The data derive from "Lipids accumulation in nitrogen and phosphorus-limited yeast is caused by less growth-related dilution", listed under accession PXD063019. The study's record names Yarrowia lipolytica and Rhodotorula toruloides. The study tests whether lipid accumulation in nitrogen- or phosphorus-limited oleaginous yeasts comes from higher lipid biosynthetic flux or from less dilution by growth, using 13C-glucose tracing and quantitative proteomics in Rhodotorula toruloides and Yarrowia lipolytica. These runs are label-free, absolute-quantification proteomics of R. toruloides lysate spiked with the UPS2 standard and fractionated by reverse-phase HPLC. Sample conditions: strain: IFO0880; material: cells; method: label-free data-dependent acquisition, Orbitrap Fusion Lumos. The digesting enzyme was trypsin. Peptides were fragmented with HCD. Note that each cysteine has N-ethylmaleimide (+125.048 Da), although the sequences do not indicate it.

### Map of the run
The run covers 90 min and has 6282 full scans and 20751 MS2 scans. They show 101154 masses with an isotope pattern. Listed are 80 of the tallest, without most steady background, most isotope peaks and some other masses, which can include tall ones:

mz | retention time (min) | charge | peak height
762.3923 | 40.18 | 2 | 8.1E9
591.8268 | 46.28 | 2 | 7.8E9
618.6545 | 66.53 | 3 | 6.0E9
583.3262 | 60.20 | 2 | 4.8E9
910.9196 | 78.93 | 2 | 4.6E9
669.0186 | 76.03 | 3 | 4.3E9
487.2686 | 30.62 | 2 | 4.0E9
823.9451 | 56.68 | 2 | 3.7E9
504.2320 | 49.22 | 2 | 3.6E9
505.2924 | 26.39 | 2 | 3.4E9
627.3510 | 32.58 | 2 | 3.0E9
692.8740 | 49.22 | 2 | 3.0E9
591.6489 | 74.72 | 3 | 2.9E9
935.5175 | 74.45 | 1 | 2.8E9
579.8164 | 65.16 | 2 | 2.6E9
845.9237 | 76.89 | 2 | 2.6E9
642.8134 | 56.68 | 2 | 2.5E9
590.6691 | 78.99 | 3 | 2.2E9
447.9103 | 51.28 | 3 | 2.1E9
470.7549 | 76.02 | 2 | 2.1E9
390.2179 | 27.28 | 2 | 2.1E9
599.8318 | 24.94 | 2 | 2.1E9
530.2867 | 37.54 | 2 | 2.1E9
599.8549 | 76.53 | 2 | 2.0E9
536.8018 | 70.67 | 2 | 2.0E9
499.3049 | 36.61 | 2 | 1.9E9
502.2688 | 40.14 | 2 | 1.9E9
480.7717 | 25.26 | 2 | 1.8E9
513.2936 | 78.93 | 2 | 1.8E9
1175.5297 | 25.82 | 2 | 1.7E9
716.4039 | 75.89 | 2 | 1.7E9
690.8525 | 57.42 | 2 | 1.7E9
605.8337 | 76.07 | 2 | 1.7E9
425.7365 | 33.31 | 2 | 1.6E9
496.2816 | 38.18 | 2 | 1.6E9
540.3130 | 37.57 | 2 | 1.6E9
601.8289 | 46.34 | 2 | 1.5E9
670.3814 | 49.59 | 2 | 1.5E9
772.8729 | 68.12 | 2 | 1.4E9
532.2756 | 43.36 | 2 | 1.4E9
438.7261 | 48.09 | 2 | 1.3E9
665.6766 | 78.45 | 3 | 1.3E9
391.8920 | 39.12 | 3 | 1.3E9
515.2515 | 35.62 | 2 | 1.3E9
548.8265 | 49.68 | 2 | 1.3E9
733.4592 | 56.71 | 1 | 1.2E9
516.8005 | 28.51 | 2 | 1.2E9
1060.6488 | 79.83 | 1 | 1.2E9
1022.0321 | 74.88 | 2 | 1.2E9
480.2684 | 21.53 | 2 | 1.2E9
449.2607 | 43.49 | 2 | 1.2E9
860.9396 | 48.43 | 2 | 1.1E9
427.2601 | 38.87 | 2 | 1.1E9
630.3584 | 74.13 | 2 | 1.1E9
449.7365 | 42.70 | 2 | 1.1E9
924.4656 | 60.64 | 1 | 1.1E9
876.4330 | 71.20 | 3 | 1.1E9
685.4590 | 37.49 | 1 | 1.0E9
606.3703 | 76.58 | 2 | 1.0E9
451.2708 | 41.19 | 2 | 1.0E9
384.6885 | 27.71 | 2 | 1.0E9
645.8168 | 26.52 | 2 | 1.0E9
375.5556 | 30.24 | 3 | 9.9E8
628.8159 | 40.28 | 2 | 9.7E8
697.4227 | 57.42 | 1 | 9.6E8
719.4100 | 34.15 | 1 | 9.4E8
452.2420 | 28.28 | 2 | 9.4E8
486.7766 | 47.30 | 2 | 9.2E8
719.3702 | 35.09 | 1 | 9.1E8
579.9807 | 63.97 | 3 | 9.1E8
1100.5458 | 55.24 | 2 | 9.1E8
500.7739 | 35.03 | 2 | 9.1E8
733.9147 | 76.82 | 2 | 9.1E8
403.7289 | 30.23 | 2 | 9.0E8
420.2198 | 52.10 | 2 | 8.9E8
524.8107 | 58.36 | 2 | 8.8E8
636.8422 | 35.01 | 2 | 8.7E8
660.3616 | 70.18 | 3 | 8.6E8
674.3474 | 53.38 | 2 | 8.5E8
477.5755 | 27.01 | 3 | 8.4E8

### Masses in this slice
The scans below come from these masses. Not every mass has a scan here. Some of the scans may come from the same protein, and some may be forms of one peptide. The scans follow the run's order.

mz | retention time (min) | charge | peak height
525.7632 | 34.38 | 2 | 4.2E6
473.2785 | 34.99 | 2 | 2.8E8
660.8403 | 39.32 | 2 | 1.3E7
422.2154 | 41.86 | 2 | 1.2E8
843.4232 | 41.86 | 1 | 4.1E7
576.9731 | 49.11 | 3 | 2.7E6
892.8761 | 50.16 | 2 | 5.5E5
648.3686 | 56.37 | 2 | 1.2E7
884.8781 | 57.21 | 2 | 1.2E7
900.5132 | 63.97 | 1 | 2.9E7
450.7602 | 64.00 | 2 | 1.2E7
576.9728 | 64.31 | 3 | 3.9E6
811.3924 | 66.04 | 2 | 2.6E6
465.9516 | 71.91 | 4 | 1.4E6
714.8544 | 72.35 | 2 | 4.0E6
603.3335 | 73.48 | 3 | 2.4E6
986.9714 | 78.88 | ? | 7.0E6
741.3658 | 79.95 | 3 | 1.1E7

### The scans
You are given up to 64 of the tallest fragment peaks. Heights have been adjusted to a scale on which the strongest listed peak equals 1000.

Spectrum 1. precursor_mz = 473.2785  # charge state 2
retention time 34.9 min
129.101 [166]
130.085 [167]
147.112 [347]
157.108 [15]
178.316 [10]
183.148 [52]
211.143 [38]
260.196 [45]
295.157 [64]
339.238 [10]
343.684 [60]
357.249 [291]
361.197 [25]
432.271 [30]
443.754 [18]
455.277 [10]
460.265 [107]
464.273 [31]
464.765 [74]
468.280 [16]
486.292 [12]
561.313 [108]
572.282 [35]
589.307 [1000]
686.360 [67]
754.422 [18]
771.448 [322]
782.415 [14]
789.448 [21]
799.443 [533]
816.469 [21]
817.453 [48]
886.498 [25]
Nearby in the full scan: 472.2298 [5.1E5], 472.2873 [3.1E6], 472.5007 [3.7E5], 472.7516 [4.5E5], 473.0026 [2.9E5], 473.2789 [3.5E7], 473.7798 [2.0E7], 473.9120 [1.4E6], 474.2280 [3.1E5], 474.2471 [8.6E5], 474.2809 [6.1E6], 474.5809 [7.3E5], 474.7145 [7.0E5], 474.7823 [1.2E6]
Fragment matches: {"y1 +K": 147.112, "y2 +L": 260.196, "y3 +P": 357.249, "y4 +E": 486.292, "y7 +GFV": 789.448, "b3 +RGF": 361.197, "b4 +V": 460.265, "b5 +E": 589.307, "b5^2": 295.157, "b6 +P": 686.360, "b6^2": 343.684, "b7 +L": 799.443, "y1-H2O": 129.101, "y1-NH3": 130.085, "y3-H2O": 339.238, "y4-H2O": 468.280, "b5-NH3": 572.282, "b7-NH3": 782.415, "a4": 432.271, "a5": 561.313, "a7": 771.448, "precursor-H2O^2": 464.273, "precursor-NH3^2": 464.765, "PL-CO internal": 183.148, "PL internal": 211.143}
Match: RGFVEPLK, probability 0.99

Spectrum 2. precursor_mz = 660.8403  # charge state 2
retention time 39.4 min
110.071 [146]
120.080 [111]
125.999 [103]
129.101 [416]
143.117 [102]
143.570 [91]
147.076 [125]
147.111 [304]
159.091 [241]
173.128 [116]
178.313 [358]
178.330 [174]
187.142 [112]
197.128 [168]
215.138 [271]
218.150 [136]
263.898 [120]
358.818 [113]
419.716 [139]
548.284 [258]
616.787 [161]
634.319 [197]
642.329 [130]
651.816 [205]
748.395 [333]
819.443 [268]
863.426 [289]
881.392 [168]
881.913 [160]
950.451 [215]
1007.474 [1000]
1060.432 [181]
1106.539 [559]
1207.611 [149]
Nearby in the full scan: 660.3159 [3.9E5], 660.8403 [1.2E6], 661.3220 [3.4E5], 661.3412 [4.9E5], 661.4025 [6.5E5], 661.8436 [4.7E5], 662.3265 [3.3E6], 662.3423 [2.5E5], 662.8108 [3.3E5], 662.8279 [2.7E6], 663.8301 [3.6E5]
Fragment matches: {"y5": 548.284, "y7 +SL": 748.395, "y8 +D": 863.426, "y9 +S": 950.451, "y10 +G": 1007.474, "y11 +V": 1106.539, "y12 +T": 1207.611, "b2 +IT": 215.138, "b2-H2O": 197.128, "a2": 187.142}
Match: ITVGSDSLTANSR, probability 0.99

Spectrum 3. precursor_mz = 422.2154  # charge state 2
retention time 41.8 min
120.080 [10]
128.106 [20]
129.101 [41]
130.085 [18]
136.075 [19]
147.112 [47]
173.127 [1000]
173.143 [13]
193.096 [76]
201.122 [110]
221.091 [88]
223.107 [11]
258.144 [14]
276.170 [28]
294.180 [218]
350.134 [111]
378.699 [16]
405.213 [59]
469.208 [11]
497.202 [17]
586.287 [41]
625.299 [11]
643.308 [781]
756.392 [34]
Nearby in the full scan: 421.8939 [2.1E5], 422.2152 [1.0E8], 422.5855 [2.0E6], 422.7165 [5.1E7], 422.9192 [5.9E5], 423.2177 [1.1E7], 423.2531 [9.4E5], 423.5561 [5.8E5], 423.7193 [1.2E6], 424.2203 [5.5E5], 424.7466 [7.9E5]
Fragment matches: {"y1 +K": 147.112, "y2 +F": 294.180, "y4 +YE": 586.287, "y5 +G": 643.308, "y6 +L": 756.392, "y6^2": 378.699, "b2 +SL": 201.122, "b3 +G": 258.144, "y1-H2O": 129.101, "y1-NH3": 130.085, "y2-H2O": 276.170, "y3-H2O": 405.213, "y5-H2O": 625.299, "a2": 173.127, "GY-CO internal": 193.096, "GY internal": 221.091, "GYE internal": 350.134, "GYEF internal": 497.202, "imm. F": 120.080, "imm. Y": 136.075}
Match: SLGYEFK, probability 0.85

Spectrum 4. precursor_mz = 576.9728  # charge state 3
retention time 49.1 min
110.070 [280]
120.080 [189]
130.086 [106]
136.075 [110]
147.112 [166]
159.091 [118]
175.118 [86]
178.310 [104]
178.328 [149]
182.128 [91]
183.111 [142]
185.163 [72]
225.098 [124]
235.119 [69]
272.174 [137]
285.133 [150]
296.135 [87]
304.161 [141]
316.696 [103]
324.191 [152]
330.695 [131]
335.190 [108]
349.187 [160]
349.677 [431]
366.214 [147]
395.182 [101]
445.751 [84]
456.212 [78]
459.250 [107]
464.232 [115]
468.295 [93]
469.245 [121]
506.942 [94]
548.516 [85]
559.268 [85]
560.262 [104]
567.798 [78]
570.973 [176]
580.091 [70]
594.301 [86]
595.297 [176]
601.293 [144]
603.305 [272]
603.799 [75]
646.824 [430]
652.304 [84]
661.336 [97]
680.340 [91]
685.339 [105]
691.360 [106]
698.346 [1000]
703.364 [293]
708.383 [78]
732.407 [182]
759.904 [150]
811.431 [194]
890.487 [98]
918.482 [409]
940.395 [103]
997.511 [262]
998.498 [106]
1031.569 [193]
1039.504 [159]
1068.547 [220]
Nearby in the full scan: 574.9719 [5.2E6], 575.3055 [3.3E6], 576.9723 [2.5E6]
Fragment matches: {"y1 +K": 147.112, "y3 +TS": 335.190, "y4 +E": 464.232, "y5 +H": 601.293, "y6 +P": 698.346, "y6^2": 349.677, "y7 +L": 811.431, "y8 +W": 997.511, "y9 +A": 1068.547, "y10^2 +H": 603.305, "y11^2 +S": 646.824, "y12^2 +I": 703.364, "y12^3": 469.245, "y13^2 +I": 759.904, "y13^3": 506.942, "b3 +(pyro)-QVI": 324.191, "b7": 732.407, "b8 +W": 918.482, "b9 +L": 1031.569, "y1-NH3": 130.086, "y6-H2O": 680.340, "y10-H2O^2": 594.301, "a2": 183.111, "a8": 890.487, "precursor-H2O^3": 570.973, "SH internal": 225.098, "PH internal": 235.119, "SHA internal": 296.135, "HAW internal": 395.182, "imm. H": 110.070, "imm. W": 159.091}
Match: (pyro)-QVIISHAWLPHETSK, probability 0.99

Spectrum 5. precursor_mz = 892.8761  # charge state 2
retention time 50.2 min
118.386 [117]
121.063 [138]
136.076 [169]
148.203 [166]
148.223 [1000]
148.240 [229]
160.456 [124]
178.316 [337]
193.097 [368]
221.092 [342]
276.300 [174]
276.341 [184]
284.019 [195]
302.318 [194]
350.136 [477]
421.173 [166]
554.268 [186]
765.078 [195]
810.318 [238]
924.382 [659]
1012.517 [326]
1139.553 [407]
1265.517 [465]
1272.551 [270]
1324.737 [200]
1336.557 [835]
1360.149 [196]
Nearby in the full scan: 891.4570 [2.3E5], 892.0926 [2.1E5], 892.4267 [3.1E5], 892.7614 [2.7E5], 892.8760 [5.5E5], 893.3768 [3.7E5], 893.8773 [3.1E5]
Fragment matches: {"y7": 810.318, "y8 +N": 924.382, "y10 +CI": 1265.517, "y11 +A": 1336.557, "b2 +GY": 221.092, "b3 +E": 350.136, "y11-CH4SO": 1272.551, "a2": 193.097, "imm. Y": 136.076}
Match: GYEVACINGDM(ox)SQEK, probability 0.90

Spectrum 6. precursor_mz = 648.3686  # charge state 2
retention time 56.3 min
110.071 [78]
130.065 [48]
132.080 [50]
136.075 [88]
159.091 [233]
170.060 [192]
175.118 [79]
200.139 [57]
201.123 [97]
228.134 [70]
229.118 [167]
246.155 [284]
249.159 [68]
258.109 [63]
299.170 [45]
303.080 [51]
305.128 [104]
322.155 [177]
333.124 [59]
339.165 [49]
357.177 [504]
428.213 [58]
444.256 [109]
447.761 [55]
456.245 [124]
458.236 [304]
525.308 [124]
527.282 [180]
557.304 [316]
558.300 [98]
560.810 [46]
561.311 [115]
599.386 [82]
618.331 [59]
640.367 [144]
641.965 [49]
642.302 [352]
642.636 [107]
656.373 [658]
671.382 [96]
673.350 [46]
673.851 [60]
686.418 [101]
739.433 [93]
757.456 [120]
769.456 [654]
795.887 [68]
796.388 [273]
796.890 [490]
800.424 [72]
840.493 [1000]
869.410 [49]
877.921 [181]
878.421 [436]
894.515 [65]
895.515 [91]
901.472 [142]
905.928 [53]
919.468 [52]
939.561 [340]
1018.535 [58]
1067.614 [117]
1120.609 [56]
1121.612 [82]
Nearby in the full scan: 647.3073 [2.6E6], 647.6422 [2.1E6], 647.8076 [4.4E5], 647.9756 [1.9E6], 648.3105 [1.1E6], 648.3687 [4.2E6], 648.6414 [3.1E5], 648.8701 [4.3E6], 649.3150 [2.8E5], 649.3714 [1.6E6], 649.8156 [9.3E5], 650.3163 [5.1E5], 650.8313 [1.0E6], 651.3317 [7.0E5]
Fragment matches: {"y1 +R": 175.118, "y2 +A": 246.155, "y4 +PD": 458.236, "y5 +V": 557.304, "y6 +V": 656.373, "y7 +I": 769.456, "y8 +A": 840.493, "y9 +V": 939.561, "y10 +Q": 1067.614, "b2 +VE": 229.118, "b3 +Q": 357.177, "b4 +V": 456.245, "b5 +A": 527.282, "b6 +I": 640.367, "b7 +V": 739.433, "b11": 1121.612, "y10-H2O^2": 525.308, "b3-H2O": 339.165, "a2": 201.123, "QV-CO internal": 200.139, "QV internal": 228.134, "EQ internal": 258.109, "QVA internal": 299.170, "EQVA internal": 428.213}
Match: VEQVAIVVPDAR, probability 0.99
Apparently also in the isolation window: WYCQNPEHASPTIIR, charge 3, m/z 647.31; its peaks: y5 599.386, y6 686.418, y7 757.456, y8 894.515, y10 1120.609

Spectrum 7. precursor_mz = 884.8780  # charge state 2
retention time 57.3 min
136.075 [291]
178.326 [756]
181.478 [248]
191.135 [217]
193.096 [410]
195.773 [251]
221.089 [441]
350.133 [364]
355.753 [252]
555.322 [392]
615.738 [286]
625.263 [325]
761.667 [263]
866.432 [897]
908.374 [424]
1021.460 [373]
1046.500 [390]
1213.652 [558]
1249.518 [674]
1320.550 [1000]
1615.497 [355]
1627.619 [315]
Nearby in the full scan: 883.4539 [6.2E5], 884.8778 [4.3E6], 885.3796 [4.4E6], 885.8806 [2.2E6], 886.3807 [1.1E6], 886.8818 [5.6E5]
Against scan 5, this peptide measures about 16.00 Da lighter. Shared peaks include scan 5's b2 and b3. Moved by the same mass: scan 5's y8 to 908.374, y10 to 1249.518, y11 to 1320.550.
Fragment matches: {"y8": 908.374, "y9 +I": 1021.460, "y10 +C": 1249.518, "y10^2": 625.263, "y11 +A": 1320.550, "b2 +GY": 221.089, "b3 +E": 350.133, "a2": 193.096, "imm. Y": 136.075}
Match: GYEVACINGDMSQEK, probability 0.90

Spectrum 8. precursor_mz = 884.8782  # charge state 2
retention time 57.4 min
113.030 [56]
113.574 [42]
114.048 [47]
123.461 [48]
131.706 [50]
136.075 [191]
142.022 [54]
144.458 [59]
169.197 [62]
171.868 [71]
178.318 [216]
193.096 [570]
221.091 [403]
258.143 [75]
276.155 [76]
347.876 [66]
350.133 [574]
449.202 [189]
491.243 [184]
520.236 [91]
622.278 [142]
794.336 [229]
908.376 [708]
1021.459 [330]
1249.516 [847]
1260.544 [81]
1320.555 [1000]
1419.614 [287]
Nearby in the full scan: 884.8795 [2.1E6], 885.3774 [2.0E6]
Same precursor as scan 7 and at about the same time. Recurring here: that scan's b2, b3, y8, y9, y10 and y11.
Fragment matches: {"y2 +EK": 276.155, "y4 +SQ": 491.243, "y5 +M": 622.278, "y7 +GD": 794.336, "y8 +N": 908.376, "y9 +I": 1021.459, "y10 +C": 1249.516, "y11 +A": 1320.555, "y12 +V": 1419.614, "b2 +GY": 221.091, "b3 +E": 350.133, "b4 +V": 449.202, "b5 +A": 520.236, "y2-H2O": 258.143, "a2": 193.096, "imm. Y": 136.075}
Match: GYEVACINGDMSQEK, probability 0.99

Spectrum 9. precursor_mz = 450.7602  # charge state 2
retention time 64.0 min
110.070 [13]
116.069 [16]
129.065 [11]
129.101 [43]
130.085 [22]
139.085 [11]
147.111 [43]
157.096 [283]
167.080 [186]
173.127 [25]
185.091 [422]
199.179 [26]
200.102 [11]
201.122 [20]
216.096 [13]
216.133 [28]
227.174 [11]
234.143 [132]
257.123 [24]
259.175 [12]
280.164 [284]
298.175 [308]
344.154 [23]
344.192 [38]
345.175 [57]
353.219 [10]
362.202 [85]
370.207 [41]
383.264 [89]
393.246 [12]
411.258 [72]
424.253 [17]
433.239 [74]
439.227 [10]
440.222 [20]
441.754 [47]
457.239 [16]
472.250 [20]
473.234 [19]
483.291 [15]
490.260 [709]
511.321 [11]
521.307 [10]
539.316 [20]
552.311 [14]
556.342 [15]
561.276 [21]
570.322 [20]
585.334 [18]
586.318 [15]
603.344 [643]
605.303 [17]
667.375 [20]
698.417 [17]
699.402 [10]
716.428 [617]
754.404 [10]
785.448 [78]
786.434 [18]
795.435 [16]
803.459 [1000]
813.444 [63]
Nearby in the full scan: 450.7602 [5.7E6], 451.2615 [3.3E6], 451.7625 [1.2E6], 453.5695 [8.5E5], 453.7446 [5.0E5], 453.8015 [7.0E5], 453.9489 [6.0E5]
Fragment matches: {"y1 +K": 147.111, "y2 +S": 234.143, "y3 +Q": 362.202, "y4 +A": 433.239, "y5 +G": 490.260, "y6 +L": 603.344, "y7 +L": 716.428, "y8 +S": 803.459, "b2 +PS": 185.091, "b3 +L": 298.175, "b4 +L": 411.258, "b6 +GA": 539.316, "b7 +Q": 667.375, "b8 +S": 754.404, "y1-H2O": 129.101, "y1-NH3": 130.085, "y2-H2O": 216.133, "y3-H2O": 344.192, "y3-NH3": 345.175, "y5-H2O": 472.250, "y5-NH3": 473.234, "y6-H2O": 585.334, "y6-NH3": 586.318, "y7-H2O": 698.417, "y7-NH3": 699.402, "y8-H2O": 785.448, "y8-NH3": 786.434, "b2-H2O": 167.080, "b3-H2O": 280.164, "b4-H2O": 393.246, "b6-H2O": 521.307, "a2": 157.096, "a4": 383.264, "a6": 511.321, "precursor-H2O^2": 441.754, "GA internal": 129.065, "SL-CO internal": 173.127, "LL-CO internal": 199.179, "AQ internal": 200.102, "SL internal": 201.122, "QS internal": 216.096, "LL internal": 227.174, "GAQ internal": 257.123, "GAQS internal": 344.154, "LGAQ internal": 370.207}
Match: PSLLGAQSK, probability 0.99

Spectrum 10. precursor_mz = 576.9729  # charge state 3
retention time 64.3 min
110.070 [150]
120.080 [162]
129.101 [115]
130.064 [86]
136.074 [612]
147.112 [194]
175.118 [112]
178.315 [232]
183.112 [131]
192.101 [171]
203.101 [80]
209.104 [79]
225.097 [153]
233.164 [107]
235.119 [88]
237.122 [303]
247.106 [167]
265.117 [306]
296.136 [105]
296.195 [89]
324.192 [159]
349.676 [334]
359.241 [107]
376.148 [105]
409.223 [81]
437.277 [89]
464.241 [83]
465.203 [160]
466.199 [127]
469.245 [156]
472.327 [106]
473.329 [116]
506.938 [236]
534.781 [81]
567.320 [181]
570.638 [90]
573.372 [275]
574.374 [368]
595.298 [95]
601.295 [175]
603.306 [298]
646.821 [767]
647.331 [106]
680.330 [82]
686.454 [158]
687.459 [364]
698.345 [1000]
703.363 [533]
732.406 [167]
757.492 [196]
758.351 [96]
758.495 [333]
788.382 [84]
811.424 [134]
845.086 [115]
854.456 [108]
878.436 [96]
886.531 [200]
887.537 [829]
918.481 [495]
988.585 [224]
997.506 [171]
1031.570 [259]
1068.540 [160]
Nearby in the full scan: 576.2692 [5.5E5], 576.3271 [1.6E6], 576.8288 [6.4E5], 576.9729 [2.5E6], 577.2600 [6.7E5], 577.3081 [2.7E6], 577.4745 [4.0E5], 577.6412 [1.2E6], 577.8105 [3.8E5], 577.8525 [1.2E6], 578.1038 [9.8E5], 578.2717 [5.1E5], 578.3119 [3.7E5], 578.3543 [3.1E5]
The same precursor as scan 4, but 15 min later. Shared peaks include that scan's y7, y8, y9, y10^2, y11^2, y12^2, y12^3 and y13^3.
Fragment matches: {"y1 +K": 147.112, "y4 +ETS": 464.241, "y5 +H": 601.295, "y6 +P": 698.345, "y6^2": 349.676, "y7 +L": 811.424, "y8 +W": 997.506, "y9 +A": 1068.540, "y9^2": 534.781, "y10^2 +H": 603.306, "y11^2 +S": 646.821, "y12^2 +I": 703.363, "y12^3": 469.245, "y13^3 +I": 506.938, "b3 +(pyro)-QVI": 324.192, "b4 +I": 437.277, "b7 +SHA": 732.406, "b8 +W": 918.481, "b9 +L": 1031.570, "y1-H2O": 129.101, "y6-H2O": 680.330, "a2": 183.112, "a3": 296.195, "HA internal": 209.104, "SH internal": 225.097, "PH internal": 235.119, "SHA internal": 296.136, "imm. H": 110.070}
Match: (pyro)-QVIISHAWLPHETSK, probability 0.99
Apparently also in the isolation window: YTEALTLALR, charge 2, m/z 575.83; its peaks: y1 175.118, b2 265.117, y3 359.241, y4 472.327, y5 573.372, y6 686.454, y7 757.492, y8 886.531

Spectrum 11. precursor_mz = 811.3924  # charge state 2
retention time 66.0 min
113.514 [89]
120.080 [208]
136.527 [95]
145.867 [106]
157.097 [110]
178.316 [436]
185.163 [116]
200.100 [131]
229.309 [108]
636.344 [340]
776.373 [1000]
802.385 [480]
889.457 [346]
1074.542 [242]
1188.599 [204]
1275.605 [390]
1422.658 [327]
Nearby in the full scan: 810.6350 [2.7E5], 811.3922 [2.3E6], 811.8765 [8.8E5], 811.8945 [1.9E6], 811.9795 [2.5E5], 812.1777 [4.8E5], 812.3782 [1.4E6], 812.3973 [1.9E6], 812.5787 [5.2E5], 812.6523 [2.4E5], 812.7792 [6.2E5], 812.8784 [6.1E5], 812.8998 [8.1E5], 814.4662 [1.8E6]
Fragment matches: {"y5": 776.373, "y6 +I": 889.457, "y8 +GQ": 1074.542, "y9 +N": 1188.599, "y10 +S": 1275.605, "y11 +F": 1422.658, "b2 +QA": 200.100, "precursor-H2O^2": 802.385, "imm. F": 120.080}
Match: QAFSNGQIPYCIR, probability 0.99

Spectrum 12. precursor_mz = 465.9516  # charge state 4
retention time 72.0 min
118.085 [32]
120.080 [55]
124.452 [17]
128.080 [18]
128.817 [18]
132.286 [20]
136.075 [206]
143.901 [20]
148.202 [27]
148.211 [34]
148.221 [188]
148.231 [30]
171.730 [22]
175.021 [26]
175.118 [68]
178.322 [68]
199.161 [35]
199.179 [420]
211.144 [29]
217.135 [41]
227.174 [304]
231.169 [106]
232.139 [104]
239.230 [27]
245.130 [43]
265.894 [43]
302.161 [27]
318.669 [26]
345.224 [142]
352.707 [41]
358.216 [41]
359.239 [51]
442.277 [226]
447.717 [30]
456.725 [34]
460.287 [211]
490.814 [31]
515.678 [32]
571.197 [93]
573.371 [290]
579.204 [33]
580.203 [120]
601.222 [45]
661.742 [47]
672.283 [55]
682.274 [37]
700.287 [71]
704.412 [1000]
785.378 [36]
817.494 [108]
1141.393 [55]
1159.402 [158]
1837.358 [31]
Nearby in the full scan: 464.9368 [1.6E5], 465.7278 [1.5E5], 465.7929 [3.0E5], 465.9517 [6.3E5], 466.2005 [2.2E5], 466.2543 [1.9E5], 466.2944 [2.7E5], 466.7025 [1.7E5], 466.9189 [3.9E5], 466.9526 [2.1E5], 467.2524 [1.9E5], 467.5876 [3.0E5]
Fragment matches: no ion series assigned
Match: unassigned

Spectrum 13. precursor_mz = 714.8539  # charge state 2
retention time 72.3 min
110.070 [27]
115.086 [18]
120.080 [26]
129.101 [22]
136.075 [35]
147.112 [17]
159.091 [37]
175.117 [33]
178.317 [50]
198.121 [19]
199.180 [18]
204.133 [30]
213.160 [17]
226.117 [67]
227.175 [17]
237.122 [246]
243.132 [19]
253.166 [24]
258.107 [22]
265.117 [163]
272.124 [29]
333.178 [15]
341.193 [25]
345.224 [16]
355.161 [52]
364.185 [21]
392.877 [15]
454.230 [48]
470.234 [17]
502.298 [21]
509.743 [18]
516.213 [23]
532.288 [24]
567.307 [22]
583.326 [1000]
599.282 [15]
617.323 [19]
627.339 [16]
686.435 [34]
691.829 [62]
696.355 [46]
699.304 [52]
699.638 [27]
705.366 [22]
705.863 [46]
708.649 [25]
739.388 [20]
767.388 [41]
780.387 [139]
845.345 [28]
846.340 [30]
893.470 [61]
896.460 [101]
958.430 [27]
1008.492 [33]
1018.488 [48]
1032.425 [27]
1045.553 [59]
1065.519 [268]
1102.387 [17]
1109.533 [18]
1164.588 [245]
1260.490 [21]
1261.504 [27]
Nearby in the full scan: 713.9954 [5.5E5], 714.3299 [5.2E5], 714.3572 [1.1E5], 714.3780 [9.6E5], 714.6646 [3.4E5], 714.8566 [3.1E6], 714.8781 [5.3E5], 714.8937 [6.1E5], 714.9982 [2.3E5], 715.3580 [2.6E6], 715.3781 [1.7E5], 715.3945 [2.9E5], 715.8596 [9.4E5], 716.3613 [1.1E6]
Fragment matches: no ion series assigned
Match: unknown

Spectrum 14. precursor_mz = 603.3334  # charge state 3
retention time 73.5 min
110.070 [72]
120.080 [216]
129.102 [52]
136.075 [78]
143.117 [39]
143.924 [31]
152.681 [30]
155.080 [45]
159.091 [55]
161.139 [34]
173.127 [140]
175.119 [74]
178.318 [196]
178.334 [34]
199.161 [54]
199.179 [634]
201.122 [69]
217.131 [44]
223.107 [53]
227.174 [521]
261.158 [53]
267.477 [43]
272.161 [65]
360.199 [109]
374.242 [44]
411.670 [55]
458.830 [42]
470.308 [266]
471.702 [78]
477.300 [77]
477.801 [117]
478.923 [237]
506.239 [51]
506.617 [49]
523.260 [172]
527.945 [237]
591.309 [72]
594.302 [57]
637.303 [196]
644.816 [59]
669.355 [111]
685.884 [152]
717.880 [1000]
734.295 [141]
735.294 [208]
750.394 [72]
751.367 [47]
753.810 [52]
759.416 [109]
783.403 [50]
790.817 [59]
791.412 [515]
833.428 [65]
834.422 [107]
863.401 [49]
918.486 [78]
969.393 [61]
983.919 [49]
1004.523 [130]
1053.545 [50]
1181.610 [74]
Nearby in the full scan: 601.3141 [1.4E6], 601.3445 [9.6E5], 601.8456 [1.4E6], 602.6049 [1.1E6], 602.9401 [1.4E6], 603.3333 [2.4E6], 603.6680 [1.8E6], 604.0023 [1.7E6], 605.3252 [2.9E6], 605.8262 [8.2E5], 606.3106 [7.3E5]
Fragment matches: {"y10": 1053.545, "y12 +GA": 1181.610, "y12^2": 591.309, "y14^2 +GV": 669.355, "y15^2 +P": 717.880, "y15^3": 478.923, "y16^2 +F": 791.412, "y16^3": 527.945, "b2 +IL": 227.174, "b3 +F": 374.242, "y1-H2O": 129.102, "y15-CH4SO^2": 685.884, "y16-CH4SO^2": 759.416, "a2": 199.179, "PG internal": 155.080, "LF internal": 261.158, "imm. F": 120.080}
Match: ILFPGVGAFGSAM(ox)AGLRK, probability 0.90

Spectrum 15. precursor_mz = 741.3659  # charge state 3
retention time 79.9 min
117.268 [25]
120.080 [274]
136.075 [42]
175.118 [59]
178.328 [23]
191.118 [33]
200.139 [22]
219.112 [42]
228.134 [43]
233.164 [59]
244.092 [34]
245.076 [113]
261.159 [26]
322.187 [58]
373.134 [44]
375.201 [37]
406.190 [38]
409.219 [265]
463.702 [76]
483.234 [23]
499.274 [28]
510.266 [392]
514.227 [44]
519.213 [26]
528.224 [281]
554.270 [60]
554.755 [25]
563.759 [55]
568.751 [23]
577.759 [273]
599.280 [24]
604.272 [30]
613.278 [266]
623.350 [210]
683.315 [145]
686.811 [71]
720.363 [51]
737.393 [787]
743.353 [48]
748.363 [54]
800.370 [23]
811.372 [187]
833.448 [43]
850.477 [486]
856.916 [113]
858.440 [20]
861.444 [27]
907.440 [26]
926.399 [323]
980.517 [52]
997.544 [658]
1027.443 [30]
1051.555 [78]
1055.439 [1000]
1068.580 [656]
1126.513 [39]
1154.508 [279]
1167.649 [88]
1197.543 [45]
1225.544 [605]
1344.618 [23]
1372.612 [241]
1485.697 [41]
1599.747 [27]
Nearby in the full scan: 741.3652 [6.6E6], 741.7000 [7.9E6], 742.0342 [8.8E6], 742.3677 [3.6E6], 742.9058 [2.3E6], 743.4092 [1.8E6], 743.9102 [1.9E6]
Fragment matches: {"y1 +R": 175.118, "y2 +F": 322.187, "y3 +S": 409.219, "y4 +T": 510.266, "y5 +I": 623.350, "y6 +N": 737.393, "y7 +L": 850.477, "y8 +F": 997.544, "y8^2": 499.274, "y9 +A": 1068.580, "y10 +V": 1167.649, "b3 +RYY": 483.234, "b4 +A": 554.270, "b5 +E": 683.315, "b7 +GA": 811.372, "b7^2": 406.190, "b8 +D": 926.399, "b8^2": 463.702, "b9 +E": 1055.439, "b9^2": 528.224, "b10 +V": 1154.508, "b10^2": 577.759, "b11 +A": 1225.544, "b11^2": 613.278, "b12 +F": 1372.612, "b12^2": 686.811, "b13 +L": 1485.697, "b13^2": 743.353, "b14 +N": 1599.747, "b14^2": 800.370, "b15^2 +I": 856.916, "b16^2 +T": 907.440, "y6-NH3": 720.363, "y7-NH3": 833.448, "y8-NH3": 980.517, "y9-NH3": 1051.555, "b10-H2O^2": 568.751, "b11-H2O^2": 604.272, "a9": 1027.443, "a10": 1126.513, "a11": 1197.543, "a12": 1344.618, "AF-CO internal": 191.118, "LN-CO internal": 200.139, "AF internal": 219.112, "LN internal": 228.134, "FL-CO internal": 233.164, "GAD internal": 244.092, "DE internal": 245.076, "FL internal": 261.159, "EGAD internal": 373.134, "FLN internal": 375.201, "imm. F": 120.080, "imm. Y": 136.075}
Match: RYYAEGADEVAFLNITSFR, probability 0.99

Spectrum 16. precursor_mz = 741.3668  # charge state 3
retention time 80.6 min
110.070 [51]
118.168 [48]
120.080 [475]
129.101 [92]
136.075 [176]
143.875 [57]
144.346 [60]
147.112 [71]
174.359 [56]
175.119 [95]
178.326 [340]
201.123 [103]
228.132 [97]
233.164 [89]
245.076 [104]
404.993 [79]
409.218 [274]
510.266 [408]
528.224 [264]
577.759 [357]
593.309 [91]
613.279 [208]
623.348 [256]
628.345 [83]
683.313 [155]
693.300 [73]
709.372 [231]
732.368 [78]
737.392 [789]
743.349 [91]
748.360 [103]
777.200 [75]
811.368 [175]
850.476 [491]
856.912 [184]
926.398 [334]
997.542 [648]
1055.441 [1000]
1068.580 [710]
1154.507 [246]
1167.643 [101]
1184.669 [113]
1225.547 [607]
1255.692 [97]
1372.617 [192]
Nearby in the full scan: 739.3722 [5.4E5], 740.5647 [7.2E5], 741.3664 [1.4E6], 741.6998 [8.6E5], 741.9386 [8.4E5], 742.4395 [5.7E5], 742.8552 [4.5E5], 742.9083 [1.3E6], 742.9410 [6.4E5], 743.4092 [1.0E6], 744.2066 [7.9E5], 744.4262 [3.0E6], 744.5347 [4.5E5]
Same precursor as scan 15. The peaks in common include that scan's y3, y4, y5, y6, y7, y8, y9 and y10.
Fragment matches: {"y1 +R": 175.119, "y3 +SF": 409.218, "y4 +T": 510.266, "y5 +I": 623.348, "y6 +N": 737.392, "y7 +L": 850.476, "y8 +F": 997.542, "y9 +A": 1068.580, "y10 +V": 1167.643, "b5": 683.313, "b7 +GA": 811.368, "b8 +D": 926.398, "b9 +E": 1055.441, "b9^2": 528.224, "b10 +V": 1154.507, "b10^2": 577.759, "b11 +A": 1225.547, "b11^2": 613.279, "b12 +F": 1372.617, "b13^2 +L": 743.349, "b15^2 +NI": 856.912, "LN internal": 228.132, "DE internal": 245.076, "imm. F": 120.080, "imm. Y": 136.075}
Match: RYYAEGADEVAFLNITSFR, probability 0.99

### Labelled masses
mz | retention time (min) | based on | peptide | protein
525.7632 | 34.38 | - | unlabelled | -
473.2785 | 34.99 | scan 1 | RGFVEPLK | Imidazole glycerol phosphate synthase hisHF (A0A0K3C7J2)
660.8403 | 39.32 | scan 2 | ITVGSDSLTANSR | RNA helicase (A0A0K3CCH8)
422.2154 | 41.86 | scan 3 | SLGYEFK | Imidazole glycerol phosphate synthase hisHF (A0A0K3C7J2)
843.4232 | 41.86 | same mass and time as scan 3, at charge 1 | SLGYEFK | Imidazole glycerol phosphate synthase hisHF (A0A0K3C7J2)
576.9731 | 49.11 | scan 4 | (pyro)-QVIISHAWLPHETSK | Pre-mRNA-processing factor 17 (A0A0K3CKP2)
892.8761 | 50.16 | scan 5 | GYEVACINGDM(ox)SQEK | RNA helicase (A0A0K3CCH8)
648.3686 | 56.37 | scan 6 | VEQVAIVVPDAR | RNA helicase (A0A0K3CCH8)
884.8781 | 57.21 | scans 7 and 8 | GYEVACINGDMSQEK | RNA helicase (A0A0K3CCH8)
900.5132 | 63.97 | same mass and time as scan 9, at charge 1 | PSLLGAQSK | Tryptophan--tRNA ligase, cytoplasmic (A0A061BDP6)
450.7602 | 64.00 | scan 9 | PSLLGAQSK | Tryptophan--tRNA ligase, cytoplasmic (A0A061BDP6)
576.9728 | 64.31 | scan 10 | (pyro)-QVIISHAWLPHETSK | Pre-mRNA-processing factor 17 (A0A0K3CKP2)
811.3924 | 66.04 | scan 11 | QAFSNGQIPYCIR | Pre-mRNA-processing factor 17 (A0A0K3CKP2)
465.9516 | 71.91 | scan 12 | unlabelled | -
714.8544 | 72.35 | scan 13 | unlabelled | -
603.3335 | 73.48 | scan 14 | ILFPGVGAFGSAM(ox)AGLRK | Imidazole glycerol phosphate synthase hisHF (A0A0K3C7J2)
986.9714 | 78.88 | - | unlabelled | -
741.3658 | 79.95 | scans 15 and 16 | RYYAEGADEVAFLNITSFR | Imidazole glycerol phosphate synthase hisHF (A0A0K3C7J2)

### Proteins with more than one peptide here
- Scans 1, 3, 14, 15 and 16: 4 peptides of Imidazole glycerol phosphate synthase hisHF (FGENESH: predicted gene_1.639, A0A0K3C7J2). These scans cover residues 21-27, 41-66 and 338-356 of its 620 residues.
- Scans 2, 5, 6, 7 and 8: 3 peptides of RNA helicase (FGENESH: predicted gene_6.237, A0A0K3CCH8). These scans cover residues 406-430 and 484-498 of its 623 residues.
- Scans 4, 10 and 11: 2 peptides of Pre-mRNA-processing factor 17 (FGENESH: predicted gene_10.216, A0A0K3CKP2). These scans cover residues 438-450 and 619-633 of its 647 residues.